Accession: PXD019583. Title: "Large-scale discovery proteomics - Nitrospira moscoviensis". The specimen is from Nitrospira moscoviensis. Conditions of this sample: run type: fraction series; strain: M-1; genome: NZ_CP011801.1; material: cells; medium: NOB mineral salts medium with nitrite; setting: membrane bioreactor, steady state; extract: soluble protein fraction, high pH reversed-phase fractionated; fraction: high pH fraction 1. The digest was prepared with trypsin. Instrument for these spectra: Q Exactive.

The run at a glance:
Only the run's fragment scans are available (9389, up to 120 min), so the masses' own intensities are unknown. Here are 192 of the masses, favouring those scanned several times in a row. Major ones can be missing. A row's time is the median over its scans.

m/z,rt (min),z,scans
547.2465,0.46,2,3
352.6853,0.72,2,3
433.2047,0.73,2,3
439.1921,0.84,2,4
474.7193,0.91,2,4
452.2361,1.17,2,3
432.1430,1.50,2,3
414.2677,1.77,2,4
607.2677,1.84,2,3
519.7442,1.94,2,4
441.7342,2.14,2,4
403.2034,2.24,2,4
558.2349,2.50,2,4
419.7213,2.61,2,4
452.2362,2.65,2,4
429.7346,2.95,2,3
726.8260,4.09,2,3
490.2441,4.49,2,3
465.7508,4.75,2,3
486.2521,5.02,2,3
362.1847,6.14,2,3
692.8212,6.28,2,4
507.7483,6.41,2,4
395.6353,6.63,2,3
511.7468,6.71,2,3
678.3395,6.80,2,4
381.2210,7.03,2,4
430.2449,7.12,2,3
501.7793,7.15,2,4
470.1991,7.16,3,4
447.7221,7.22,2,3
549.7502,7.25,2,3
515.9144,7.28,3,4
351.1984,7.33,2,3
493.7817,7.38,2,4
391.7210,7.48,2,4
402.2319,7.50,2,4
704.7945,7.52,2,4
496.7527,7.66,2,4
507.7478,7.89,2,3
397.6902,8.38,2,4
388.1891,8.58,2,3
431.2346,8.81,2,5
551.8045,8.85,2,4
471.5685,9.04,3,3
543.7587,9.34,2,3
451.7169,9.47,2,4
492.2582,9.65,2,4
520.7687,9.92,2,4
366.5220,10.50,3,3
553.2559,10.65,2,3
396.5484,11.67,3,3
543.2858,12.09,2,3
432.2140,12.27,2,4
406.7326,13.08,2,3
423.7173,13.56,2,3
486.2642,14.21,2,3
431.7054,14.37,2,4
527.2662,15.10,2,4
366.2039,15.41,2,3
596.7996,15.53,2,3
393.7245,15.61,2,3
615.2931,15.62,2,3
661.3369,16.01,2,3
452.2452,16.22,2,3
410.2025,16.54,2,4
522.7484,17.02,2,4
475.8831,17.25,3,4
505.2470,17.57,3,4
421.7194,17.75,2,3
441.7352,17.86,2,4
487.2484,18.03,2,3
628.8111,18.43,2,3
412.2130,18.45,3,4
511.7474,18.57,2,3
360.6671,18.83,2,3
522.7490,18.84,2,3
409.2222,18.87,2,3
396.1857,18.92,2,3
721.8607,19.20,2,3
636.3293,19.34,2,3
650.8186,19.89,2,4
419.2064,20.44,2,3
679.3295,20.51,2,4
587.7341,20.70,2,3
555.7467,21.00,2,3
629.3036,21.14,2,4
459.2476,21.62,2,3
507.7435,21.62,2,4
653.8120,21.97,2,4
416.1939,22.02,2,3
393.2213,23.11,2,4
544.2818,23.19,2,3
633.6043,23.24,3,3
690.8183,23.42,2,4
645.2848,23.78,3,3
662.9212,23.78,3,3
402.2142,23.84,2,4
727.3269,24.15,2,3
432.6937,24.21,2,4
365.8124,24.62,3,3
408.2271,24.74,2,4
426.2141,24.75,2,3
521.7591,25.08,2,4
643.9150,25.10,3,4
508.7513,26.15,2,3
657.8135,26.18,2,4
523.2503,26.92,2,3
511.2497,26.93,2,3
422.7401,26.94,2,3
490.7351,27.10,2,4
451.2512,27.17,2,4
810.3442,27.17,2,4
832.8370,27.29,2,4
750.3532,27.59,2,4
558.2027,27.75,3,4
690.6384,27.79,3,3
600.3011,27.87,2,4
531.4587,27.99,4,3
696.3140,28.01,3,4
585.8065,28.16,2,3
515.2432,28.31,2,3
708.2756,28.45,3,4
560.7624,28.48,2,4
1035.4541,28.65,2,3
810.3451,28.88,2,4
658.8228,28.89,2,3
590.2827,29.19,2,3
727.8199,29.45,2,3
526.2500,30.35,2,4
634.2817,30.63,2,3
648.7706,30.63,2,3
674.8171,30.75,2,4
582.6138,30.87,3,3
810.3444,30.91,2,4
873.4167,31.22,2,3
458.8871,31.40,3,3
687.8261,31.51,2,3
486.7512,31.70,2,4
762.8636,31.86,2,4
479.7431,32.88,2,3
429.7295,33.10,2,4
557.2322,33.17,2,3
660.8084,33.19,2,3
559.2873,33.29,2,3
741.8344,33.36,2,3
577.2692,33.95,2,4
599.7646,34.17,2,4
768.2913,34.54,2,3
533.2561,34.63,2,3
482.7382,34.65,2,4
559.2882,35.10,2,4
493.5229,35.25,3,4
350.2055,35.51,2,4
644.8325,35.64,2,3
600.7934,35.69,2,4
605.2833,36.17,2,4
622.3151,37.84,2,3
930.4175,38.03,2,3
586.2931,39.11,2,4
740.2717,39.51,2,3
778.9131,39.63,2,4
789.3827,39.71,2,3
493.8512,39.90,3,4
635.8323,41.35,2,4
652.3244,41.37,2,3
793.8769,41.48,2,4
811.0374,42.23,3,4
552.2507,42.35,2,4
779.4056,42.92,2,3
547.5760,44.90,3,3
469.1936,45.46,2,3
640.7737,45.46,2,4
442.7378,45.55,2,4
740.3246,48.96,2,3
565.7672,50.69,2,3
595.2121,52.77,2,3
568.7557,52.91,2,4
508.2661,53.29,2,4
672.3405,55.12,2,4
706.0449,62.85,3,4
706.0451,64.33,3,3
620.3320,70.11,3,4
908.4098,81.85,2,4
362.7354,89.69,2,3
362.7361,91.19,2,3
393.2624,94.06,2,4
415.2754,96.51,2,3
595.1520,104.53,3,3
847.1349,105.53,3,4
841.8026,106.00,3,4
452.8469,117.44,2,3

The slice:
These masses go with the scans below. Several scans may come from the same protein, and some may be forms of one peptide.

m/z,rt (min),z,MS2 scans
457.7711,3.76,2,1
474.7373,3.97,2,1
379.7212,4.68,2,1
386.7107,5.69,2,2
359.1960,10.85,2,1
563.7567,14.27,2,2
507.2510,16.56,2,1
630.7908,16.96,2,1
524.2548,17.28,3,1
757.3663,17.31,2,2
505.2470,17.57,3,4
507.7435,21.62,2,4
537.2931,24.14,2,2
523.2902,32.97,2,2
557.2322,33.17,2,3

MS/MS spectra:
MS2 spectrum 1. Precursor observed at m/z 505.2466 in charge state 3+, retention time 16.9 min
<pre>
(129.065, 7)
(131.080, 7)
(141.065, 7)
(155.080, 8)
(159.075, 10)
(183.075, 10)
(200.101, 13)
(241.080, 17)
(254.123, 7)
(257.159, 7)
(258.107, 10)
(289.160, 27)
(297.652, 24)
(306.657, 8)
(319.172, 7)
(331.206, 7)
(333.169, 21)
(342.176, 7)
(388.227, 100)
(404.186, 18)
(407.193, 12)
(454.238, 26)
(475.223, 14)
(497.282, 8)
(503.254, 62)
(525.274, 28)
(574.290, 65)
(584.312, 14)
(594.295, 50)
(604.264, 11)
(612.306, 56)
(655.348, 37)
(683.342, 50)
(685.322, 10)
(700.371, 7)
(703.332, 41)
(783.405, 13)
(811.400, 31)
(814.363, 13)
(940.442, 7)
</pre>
Possible peptides:
1) RPAEASAQEADGGRV - 0.99
Protein: Small ribosomal subunit protein bS6 (rpsF, A0A0K2G8Z5)
Fragment annotation: 331.206 y3, 388.227 y4, 503.254 y5, 574.290 y6, 703.332 y7, 454.238 b4, 525.274 b5, 612.306 b6, 306.657 b6 2+, 683.342 b7, 342.176 b7 2+, 811.400 b8, 940.442 b9, 257.159 y2-NH3, 685.322 y7-H2O, 814.363 y8-NH3, 407.193 y8-H2O 2+, 594.295 b6-H2O, 297.652 b6-H2O 2+, 333.169 b7-H2O 2+, 497.282 a5, 584.312 a6, 655.348 a7, 783.405 a8, 131.080 int. AS-CO, 141.065 int. AS-H2O, 159.075 int. AS, 200.101 int. AQ, 258.107 int. QE

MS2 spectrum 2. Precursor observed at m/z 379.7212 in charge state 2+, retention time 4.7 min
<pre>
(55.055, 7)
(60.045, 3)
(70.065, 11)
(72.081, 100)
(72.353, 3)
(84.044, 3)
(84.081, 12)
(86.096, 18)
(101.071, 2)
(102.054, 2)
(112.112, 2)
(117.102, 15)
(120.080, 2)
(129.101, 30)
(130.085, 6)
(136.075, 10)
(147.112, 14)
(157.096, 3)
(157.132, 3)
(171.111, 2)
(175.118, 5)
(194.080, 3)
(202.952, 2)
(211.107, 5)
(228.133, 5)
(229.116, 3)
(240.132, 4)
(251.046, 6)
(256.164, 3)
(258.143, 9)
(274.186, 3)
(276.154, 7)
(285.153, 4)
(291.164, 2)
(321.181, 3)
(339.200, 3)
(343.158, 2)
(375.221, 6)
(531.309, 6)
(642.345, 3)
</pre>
Possible peptides:
1) VQGVVEK - 0.99
Protein: Beta sliding clamp (dnaN, A0A0K2G663)
Fragment annotation: 147.112 y1, 276.154 y2, 375.221 y3, 531.309 y5, 228.133 b2, 285.153 b3, 129.101 y1-H2O, 130.085 y1-NH3, 258.143 y2-H2O, 642.345 y6-NH3, 321.181 y6-H2O 2+, 211.107 b2-NH3, 157.096 int. GV, 229.116 int. VE, 256.164 int. GVV, 72.081 imm(V), 84.044 imm(E-H2O), 84.081 imm(K-NH3), 101.071 imm(Q), 102.054 imm(E)

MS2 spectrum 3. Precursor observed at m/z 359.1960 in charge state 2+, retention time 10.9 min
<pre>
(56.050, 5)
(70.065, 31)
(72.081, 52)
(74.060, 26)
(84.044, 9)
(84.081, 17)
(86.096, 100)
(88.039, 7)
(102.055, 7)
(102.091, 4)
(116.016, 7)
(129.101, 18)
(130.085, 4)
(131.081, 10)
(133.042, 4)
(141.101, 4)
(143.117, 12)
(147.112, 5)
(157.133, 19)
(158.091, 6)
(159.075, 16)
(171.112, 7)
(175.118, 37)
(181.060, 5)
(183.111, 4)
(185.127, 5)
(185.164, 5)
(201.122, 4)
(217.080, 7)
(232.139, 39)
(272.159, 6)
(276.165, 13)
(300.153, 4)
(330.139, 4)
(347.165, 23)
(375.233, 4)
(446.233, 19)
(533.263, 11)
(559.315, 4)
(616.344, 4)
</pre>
Possible peptides: unknown

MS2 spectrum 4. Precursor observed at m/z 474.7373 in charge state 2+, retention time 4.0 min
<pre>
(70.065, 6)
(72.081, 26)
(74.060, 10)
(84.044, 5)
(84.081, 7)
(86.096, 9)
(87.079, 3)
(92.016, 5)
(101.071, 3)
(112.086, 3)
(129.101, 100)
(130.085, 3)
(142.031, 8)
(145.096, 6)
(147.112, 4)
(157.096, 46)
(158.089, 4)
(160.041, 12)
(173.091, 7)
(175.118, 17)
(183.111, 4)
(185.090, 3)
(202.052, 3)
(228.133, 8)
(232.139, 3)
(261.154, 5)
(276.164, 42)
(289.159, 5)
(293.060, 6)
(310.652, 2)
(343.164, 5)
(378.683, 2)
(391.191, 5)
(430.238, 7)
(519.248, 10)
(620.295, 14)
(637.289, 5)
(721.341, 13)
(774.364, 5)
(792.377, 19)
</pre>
Possible peptides:
1) GVATTQDTR - 0.99
Protein: 2-oxoglutarate:ferredoxin oxidoreductase delta subunit (forD, A0A0K2G932)
Fragment annotation: 175.118 y1, 276.164 y2, 391.191 y3, 519.248 y4, 620.295 y5, 310.652 y5 2+, 721.341 y6, 792.377 y7, 157.096 b2, 228.133 b3, 774.364 b8, 158.089 y1-NH3, 129.101 a2, 145.096 int. AT-CO, 173.091 int. AT, 72.081 imm(V), 74.060 imm(T), 84.044 imm(Q-NH3), 101.071 imm(Q), 112.086 imm(R-NH3)

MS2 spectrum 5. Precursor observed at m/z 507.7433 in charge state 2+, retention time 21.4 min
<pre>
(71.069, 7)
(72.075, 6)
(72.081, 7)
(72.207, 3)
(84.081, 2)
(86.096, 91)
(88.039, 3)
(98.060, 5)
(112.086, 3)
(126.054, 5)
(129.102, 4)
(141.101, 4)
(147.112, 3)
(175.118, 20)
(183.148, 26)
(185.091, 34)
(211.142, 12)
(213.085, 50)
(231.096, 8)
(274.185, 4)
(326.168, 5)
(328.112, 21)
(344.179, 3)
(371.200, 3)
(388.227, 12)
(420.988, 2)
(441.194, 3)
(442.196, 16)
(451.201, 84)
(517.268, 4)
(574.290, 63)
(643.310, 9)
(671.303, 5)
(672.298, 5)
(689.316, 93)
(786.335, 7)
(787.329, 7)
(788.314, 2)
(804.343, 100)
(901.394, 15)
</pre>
Possible peptides:
1) LPDN[+0.9840]GENVR - 0.99
Protein: 2-oxoglutarate:ferredoxin oxidoreductase delta subunit (forD, A0A0K2G932)
Fragment annotation: 175.118 y1, 274.185 y2, 388.227 y3, 517.268 y4, 574.290 y5, 689.316 y6, 804.343 y7, 901.394 y8, 451.201 y8 2+, 211.142 b2, 326.168 b3, 441.194 b4, 371.200 y3-NH3, 671.303 y6-H2O, 786.335 y7-H2O, 442.196 y8-H2O 2+, 183.148 a2, 185.091 int. PD-CO, 213.085 int. PD, 328.112 int. PDN[+0.9840], 72.081 imm(V), 86.096 imm(L/I), 88.039 imm(D), 112.086 imm(R-NH3)

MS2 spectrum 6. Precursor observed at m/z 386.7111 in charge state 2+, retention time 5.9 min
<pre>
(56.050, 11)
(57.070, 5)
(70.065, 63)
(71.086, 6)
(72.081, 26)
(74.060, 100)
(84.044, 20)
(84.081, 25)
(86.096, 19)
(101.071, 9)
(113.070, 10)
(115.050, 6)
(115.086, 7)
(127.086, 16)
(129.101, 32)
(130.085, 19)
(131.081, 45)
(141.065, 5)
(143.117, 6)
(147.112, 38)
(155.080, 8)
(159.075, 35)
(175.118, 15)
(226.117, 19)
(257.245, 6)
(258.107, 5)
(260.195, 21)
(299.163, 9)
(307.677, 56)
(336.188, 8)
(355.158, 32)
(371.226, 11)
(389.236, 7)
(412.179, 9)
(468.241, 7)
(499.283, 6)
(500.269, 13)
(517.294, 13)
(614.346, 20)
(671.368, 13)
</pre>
Possible peptides:
1) TGPQEIK - 0.99
Protein: Beta sliding clamp (dnaN, A0A0K2G663)
Fragment annotation: 147.112 y1, 260.195 y2, 389.236 y3, 517.294 y4, 614.346 y5, 307.677 y5 2+, 671.368 y6, 336.188 y6 2+, 159.075 b2, 129.101 y1-H2O, 130.085 y1-NH3, 371.226 y3-H2O, 499.283 y4-H2O, 500.269 y4-NH3, 299.163 y5-NH3 2+, 141.065 b2-H2O, 74.060 a1, 131.081 a2, 127.086 int. GP-CO, 155.080 int. GP, 226.117 int. PQ, 258.107 int. QE, 355.158 int. PQE, 412.179 int. GPQE, 468.241 int. PQEI, 70.065 imm(P), 84.044 imm(E-H2O), 84.081 imm(K-NH3), 86.096 imm(L/I), 101.071 imm(Q)

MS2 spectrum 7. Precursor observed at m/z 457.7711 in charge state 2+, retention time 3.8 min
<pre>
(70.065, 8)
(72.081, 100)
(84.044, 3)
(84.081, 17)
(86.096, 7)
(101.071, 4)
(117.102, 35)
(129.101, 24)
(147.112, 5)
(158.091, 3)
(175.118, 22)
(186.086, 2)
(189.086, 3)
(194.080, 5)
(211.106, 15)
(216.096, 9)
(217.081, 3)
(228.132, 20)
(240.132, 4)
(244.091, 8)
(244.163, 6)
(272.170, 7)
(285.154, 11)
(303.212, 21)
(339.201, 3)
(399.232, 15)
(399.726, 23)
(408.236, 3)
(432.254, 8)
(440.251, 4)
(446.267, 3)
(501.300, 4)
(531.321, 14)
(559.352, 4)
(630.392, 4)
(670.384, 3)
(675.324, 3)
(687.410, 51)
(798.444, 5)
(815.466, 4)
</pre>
Compared with scan 2, this peptide measures about 156.10 Da heavier. Recurring here: that scan's b2 and b3. Moved by the same mass: scan 2's y1 to 303.212 (y2 here), y2 to 432.254 (y3 here), y3 to 531.321 (y4 here), y5 to 687.410 (y6 here).
Possible peptides:
1) VQGVVEKR - 0.99
Protein: Beta sliding clamp (dnaN, A0A0K2G663)
Fragment annotation: 175.118 y1, 303.212 y2, 432.254 y3, 531.321 y4, 630.392 y5, 687.410 y6, 815.466 y7, 408.236 y7 2+, 228.132 b2, 285.154 b3, 158.091 y1-NH3, 670.384 y6-NH3, 798.444 y7-NH3, 399.232 y7-H2O 2+, 399.726 y7-NH3 2+, 211.106 b2-NH3, 186.086 int. QG, 72.081 imm(V), 84.044 imm(E-H2O), 84.081 imm(K-NH3), 101.071 imm(Q)

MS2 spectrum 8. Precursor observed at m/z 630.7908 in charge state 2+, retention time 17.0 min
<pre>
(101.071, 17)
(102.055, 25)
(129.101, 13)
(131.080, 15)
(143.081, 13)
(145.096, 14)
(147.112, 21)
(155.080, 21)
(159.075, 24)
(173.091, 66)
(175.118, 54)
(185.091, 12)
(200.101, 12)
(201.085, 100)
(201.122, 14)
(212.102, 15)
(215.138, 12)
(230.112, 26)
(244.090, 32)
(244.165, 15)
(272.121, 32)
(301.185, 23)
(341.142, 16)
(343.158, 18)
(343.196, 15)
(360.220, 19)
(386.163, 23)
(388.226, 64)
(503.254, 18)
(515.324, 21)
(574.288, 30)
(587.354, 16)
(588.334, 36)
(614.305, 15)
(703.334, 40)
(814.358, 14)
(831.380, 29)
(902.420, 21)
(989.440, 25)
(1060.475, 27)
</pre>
Compared with scan 1, this peptide measures about 253.15 Da lighter. Shared peaks include that scan's y4, y5, y6 and y7. Moved by the same mass: scan 1's b4 to 201.085 (b2 here), b5 to 272.121 (b3 here).
Possible peptides:
1) AEASAQEADGGRV - 0.99
Protein: Small ribosomal subunit protein bS6 (rpsF, A0A0K2G8Z5)
Fragment annotation: 388.226 y4, 503.254 y5, 574.288 y6, 703.334 y7, 831.380 y8, 902.420 y9, 989.440 y10, 1060.475 y11, 201.085 b2, 272.121 b3, 343.158 y7-H2O 2+, 814.358 y8-NH3, 341.142 b4-H2O, 173.091 a2, 131.080 int. AS-CO, 159.075 int. AS, 200.101 int. AQ, 212.102 int. ASA-H2O, 230.112 int. ASA, 244.090 int. ADG, 101.071 imm(Q), 102.055 imm(E)

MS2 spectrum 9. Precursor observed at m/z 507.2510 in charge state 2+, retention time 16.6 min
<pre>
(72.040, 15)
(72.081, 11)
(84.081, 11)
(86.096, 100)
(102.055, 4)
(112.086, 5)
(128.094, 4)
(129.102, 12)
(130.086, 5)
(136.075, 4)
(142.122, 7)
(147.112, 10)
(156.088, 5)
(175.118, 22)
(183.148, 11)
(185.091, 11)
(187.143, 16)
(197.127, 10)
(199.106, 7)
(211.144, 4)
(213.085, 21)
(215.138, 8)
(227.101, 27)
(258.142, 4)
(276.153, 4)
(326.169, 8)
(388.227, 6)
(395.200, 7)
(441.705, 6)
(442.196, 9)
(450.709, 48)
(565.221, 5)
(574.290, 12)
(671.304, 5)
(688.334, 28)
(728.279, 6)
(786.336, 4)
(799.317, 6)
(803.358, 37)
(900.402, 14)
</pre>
Compared with scan 5, this peptide measures about 0.98 Da lighter. Recurring here: that scan's b2, b3, y1, y3 and y5. Shifted by that mass, divided by the ion's charge: scan 5's y6 to 688.334, y7 to 803.358, y8 to 900.402, y8 2+ to 450.709.
Possible peptides:
1) LPDNGENVR - 0.99
Protein: 2-oxoglutarate:ferredoxin oxidoreductase delta subunit (forD, A0A0K2G932)
Fragment annotation: 175.118 y1, 388.227 y3, 574.290 y5, 688.334 y6, 803.358 y7, 900.402 y8, 450.709 y8 2+, 211.144 b2, 326.169 b3, 671.304 y6-NH3, 786.336 y7-NH3, 441.705 y8-H2O 2+, 442.196 y8-NH3 2+, 183.148 a2, 185.091 int. PD-CO, 213.085 int. PD, 72.081 imm(V), 86.096 imm(L/I), 102.055 imm(E), 112.086 imm(R-NH3)

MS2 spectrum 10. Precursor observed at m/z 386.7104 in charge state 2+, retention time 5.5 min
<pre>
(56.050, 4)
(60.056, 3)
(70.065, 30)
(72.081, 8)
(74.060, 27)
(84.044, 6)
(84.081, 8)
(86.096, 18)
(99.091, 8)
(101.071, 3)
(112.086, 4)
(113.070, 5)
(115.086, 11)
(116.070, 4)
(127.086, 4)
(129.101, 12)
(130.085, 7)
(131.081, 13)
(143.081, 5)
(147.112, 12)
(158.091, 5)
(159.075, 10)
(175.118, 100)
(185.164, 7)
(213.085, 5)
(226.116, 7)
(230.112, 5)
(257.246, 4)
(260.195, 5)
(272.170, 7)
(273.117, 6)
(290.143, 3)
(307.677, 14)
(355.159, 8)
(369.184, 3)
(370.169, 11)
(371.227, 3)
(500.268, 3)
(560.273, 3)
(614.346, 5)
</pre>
The same precursor as scan 6 and at about the same time. The peaks in common include that scan's b2, y1, y2, y5 and y5 2+.
Possible peptides:
1) TGPQEIK - 0.95
Protein: Beta sliding clamp (dnaN, A0A0K2G663)
Fragment annotation: 147.112 y1, 260.195 y2, 614.346 y5, 307.677 y5 2+, 159.075 b2, 129.101 y1-H2O, 130.085 y1-NH3, 371.227 y3-H2O, 500.268 y4-NH3, 74.060 a1, 131.081 a2, 355.159 int. PQE, 70.065 imm(P), 84.044 imm(E-H2O), 84.081 imm(K-NH3), 86.096 imm(L/I), 101.071 imm(Q)

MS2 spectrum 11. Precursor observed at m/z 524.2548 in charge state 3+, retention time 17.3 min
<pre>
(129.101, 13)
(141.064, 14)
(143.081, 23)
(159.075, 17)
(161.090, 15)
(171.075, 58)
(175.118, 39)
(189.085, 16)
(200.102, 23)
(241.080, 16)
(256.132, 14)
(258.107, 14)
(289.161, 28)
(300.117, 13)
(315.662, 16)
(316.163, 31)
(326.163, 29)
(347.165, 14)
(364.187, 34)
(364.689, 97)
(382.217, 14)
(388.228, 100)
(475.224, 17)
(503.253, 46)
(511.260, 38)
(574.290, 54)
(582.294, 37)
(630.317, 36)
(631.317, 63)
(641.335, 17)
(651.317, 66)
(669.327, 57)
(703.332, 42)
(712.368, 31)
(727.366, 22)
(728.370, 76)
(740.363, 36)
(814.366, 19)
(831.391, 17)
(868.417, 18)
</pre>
Compared with scan 1, the neutral mass is about 57.02 Da heavier. Shared peaks include that scan's y4, y5, y6 and y7. Shifted by that mass: scan 1's b4 to 511.260, b5 to 582.294, b6 to 669.327, b7 to 740.363, b8 to 868.417.
Possible peptides:
1) [+57.0215]-RPAEASAQEADGGRV - 0.70
2) anything else - 0.30
Protein: Small ribosomal subunit protein bS6 (rpsF, A0A0K2G8Z5), if the peptide is right
Fragment annotation: 388.228 y4, 503.253 y5, 574.290 y6, 703.332 y7, 831.391 y8, 382.217 b3, 511.260 b4, 256.132 b4 2+, 582.294 b5, 669.327 b6, 740.363 b7, 868.417 b8, 814.366 y8-NH3, 651.317 b6-H2O, 326.163 b6-H2O 2+, 641.335 a6, 712.368 a7, 141.064 int. AS-H2O, 159.075 int. AS, 200.102 int. AQ, 258.107 int. QE

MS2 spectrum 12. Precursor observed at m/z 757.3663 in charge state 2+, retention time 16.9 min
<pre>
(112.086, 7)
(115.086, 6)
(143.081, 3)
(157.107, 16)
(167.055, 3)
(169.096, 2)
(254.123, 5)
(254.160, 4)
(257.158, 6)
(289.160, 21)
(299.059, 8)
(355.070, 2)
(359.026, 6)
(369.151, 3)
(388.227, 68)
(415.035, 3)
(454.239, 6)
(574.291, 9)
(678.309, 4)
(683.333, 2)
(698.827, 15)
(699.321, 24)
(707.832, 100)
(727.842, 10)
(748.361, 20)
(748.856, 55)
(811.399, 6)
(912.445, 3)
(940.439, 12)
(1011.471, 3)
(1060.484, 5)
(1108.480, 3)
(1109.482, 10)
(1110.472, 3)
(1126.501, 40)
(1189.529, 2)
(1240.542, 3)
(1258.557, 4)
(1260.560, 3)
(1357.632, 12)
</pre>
The same neutral mass as scan 1, at another charge and at about the same time. Recurring here: that scan's b4, b7, b8, b9, y4 and y6.
Possible peptides:
1) RPAEASAQEADGGRV - 0.99
Protein: Small ribosomal subunit protein bS6 (rpsF, A0A0K2G8Z5)
Fragment annotation: 388.227 y4, 574.291 y6, 1060.484 y11, 1189.529 y12, 1260.560 y13, 1357.632 y14, 254.160 b2, 454.239 b4, 683.333 b7, 811.399 b8, 940.439 b9, 1011.471 b10, 1126.501 b11, 1240.542 b13, 698.827 b14 2+, 257.158 y2-NH3, 1108.480 b11-H2O, 1109.482 b11-NH3, 912.445 a9, 748.361 p-H2O 2+, 748.856 p-NH3 2+, 169.096 int. PA, 112.086 imm(R-NH3)

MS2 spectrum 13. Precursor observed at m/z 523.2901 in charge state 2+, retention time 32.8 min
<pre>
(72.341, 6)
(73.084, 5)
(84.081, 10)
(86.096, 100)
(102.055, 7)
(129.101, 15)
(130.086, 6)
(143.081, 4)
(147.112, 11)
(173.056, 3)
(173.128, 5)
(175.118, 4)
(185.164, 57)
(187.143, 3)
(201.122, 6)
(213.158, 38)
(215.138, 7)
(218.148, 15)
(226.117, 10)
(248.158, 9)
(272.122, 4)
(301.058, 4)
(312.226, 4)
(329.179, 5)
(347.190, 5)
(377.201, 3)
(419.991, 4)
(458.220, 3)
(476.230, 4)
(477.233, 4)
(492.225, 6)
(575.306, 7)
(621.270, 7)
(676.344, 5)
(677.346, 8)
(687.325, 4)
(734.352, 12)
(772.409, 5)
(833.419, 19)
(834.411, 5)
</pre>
Possible peptides:
1) VLVIEDETK - 0.99
Protein: DNA-binding response regulator in two-component regulatory system with CusS (cusR, A0A0K2G6T7)
Fragment annotation: 147.112 y1, 248.158 y2, 377.201 y3, 492.225 y4, 621.270 y5, 734.352 y6, 833.419 y7, 213.158 b2, 312.226 b3, 129.101 y1-H2O, 130.086 y1-NH3, 185.164 a2, 84.081 imm(K-NH3), 86.096 imm(L/I), 102.055 imm(E)

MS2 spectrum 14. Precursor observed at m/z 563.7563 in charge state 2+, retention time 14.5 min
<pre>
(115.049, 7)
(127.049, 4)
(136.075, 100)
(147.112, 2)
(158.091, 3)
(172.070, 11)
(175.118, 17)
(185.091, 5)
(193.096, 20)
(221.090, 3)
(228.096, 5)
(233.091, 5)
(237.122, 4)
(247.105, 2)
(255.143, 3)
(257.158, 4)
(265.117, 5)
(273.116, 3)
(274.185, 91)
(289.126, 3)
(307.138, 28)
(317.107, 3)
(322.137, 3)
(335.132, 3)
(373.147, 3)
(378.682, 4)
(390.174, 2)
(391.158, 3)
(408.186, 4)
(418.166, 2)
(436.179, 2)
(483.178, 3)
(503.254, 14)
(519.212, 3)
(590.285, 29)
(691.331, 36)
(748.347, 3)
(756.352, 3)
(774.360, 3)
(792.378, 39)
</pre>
Possible peptides:
1) GGGYTTSGGDVR - 0.99
Protein: Sulfatase-modifying factor enzyme-like domain-containing protein (NITMOv2_3646, A0A0K2GGF1)
Fragment annotation: 175.118 y1, 274.185 y2, 503.254 y5, 590.285 y6, 691.331 y7, 792.378 y8, 115.049 b2, 172.070 b3, 335.132 b4, 436.179 b5, 158.091 y1-NH3, 257.158 y2-NH3, 418.166 b5-H2O, 519.212 b6-H2O, 307.138 a4, 408.186 a5, 193.096 int. GY-CO, 221.090 int. GY, 237.122 int. YT-CO, 247.105 int. YT-H2O, 265.117 int. YT, 317.107 int. SGGD, 322.137 int. GYT, 136.075 imm(Y)

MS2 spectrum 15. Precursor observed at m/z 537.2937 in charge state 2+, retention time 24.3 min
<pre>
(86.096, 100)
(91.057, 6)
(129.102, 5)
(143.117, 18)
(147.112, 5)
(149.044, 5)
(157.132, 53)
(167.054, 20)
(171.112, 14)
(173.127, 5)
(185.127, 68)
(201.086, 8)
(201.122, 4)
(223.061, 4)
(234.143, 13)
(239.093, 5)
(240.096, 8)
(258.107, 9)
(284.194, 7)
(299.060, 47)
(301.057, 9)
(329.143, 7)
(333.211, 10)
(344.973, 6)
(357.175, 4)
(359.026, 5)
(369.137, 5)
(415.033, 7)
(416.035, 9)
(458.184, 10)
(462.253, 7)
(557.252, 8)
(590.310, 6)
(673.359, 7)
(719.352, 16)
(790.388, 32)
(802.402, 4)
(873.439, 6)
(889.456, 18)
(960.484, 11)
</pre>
Possible peptides:
1) LAVAEQEVSK - 0.99
Protein: Beta sliding clamp (dnaN, A0A0K2G663)
Fragment annotation: 147.112 y1, 234.143 y2, 333.211 y3, 462.253 y4, 590.310 y5, 719.352 y6, 790.388 y7, 889.456 y8, 960.484 y9, 185.127 b2, 284.194 b3, 129.102 y1-H2O, 157.132 a2, 143.117 int. AV-CO, 171.112 int. AV, 201.086 int. AE, 240.096 int. EQ-H2O, 258.107 int. EQ, 329.143 int. AEQ, 357.175 int. QEV, 458.184 int. AEQE, 86.096 imm(L/I)

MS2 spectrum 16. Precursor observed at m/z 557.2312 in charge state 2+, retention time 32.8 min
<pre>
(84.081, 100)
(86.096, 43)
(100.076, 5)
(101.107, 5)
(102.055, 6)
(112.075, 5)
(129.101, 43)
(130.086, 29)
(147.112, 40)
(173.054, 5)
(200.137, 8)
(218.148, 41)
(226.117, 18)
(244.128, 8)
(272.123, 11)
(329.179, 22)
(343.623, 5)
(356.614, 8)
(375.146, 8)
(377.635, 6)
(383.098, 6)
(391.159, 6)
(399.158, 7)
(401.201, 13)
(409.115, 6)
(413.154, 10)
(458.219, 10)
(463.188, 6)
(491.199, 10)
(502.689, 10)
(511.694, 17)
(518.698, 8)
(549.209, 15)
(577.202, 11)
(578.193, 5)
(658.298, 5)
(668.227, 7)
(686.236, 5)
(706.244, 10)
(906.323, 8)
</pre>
Possible peptides: no reliable match

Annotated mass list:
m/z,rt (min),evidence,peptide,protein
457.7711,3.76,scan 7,VQGVVEKR,dnaN
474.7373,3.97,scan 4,GVATTQDTR,forD
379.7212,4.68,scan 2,VQGVVEK,dnaN
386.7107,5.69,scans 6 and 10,TGPQEIK,dnaN
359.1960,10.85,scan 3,unassigned,-
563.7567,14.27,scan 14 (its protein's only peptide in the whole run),GGGYTTSGGDVR,Sulfatase-modifying factor enzyme-like domain-containing protein (A0A0K2GGF1) (rests on one peptide)
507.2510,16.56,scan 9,LPDNGENVR,forD
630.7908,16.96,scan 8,AEASAQEADGGRV,rpsF
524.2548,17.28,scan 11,[+57.0215]-RPAEASAQEADGGRV (uncertain),"rpsF, if the peptide is right"
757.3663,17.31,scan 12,RPAEASAQEADGGRV,rpsF
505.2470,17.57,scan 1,RPAEASAQEADGGRV,rpsF
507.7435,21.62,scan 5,LPDN[+0.9840]GENVR,forD
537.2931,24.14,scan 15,LAVAEQEVSK,dnaN
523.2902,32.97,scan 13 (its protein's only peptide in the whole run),VLVIEDETK,cusR (rests on one peptide)
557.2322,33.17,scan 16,unassigned,-

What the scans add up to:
- Scans 1, 8 and 12: 2 peptides of Small ribosomal subunit protein bS6 (rpsF, A0A0K2G8Z5). These scans cover residues 101-115 of its 115 residues. Scan 11 may belong here too.
- Scans 2, 6, 7, 10 and 15: 4 peptides of Beta sliding clamp (dnaN, A0A0K2G663). These scans cover residues 17-24, 180-189 and 194-200 of its 375 residues.
- Scans 4, 5 and 9: 2 peptides of 2-oxoglutarate:ferredoxin oxidoreductase delta subunit (forD, A0A0K2G932). These scans cover residues 2-10 and 204-212 of its 256 residues.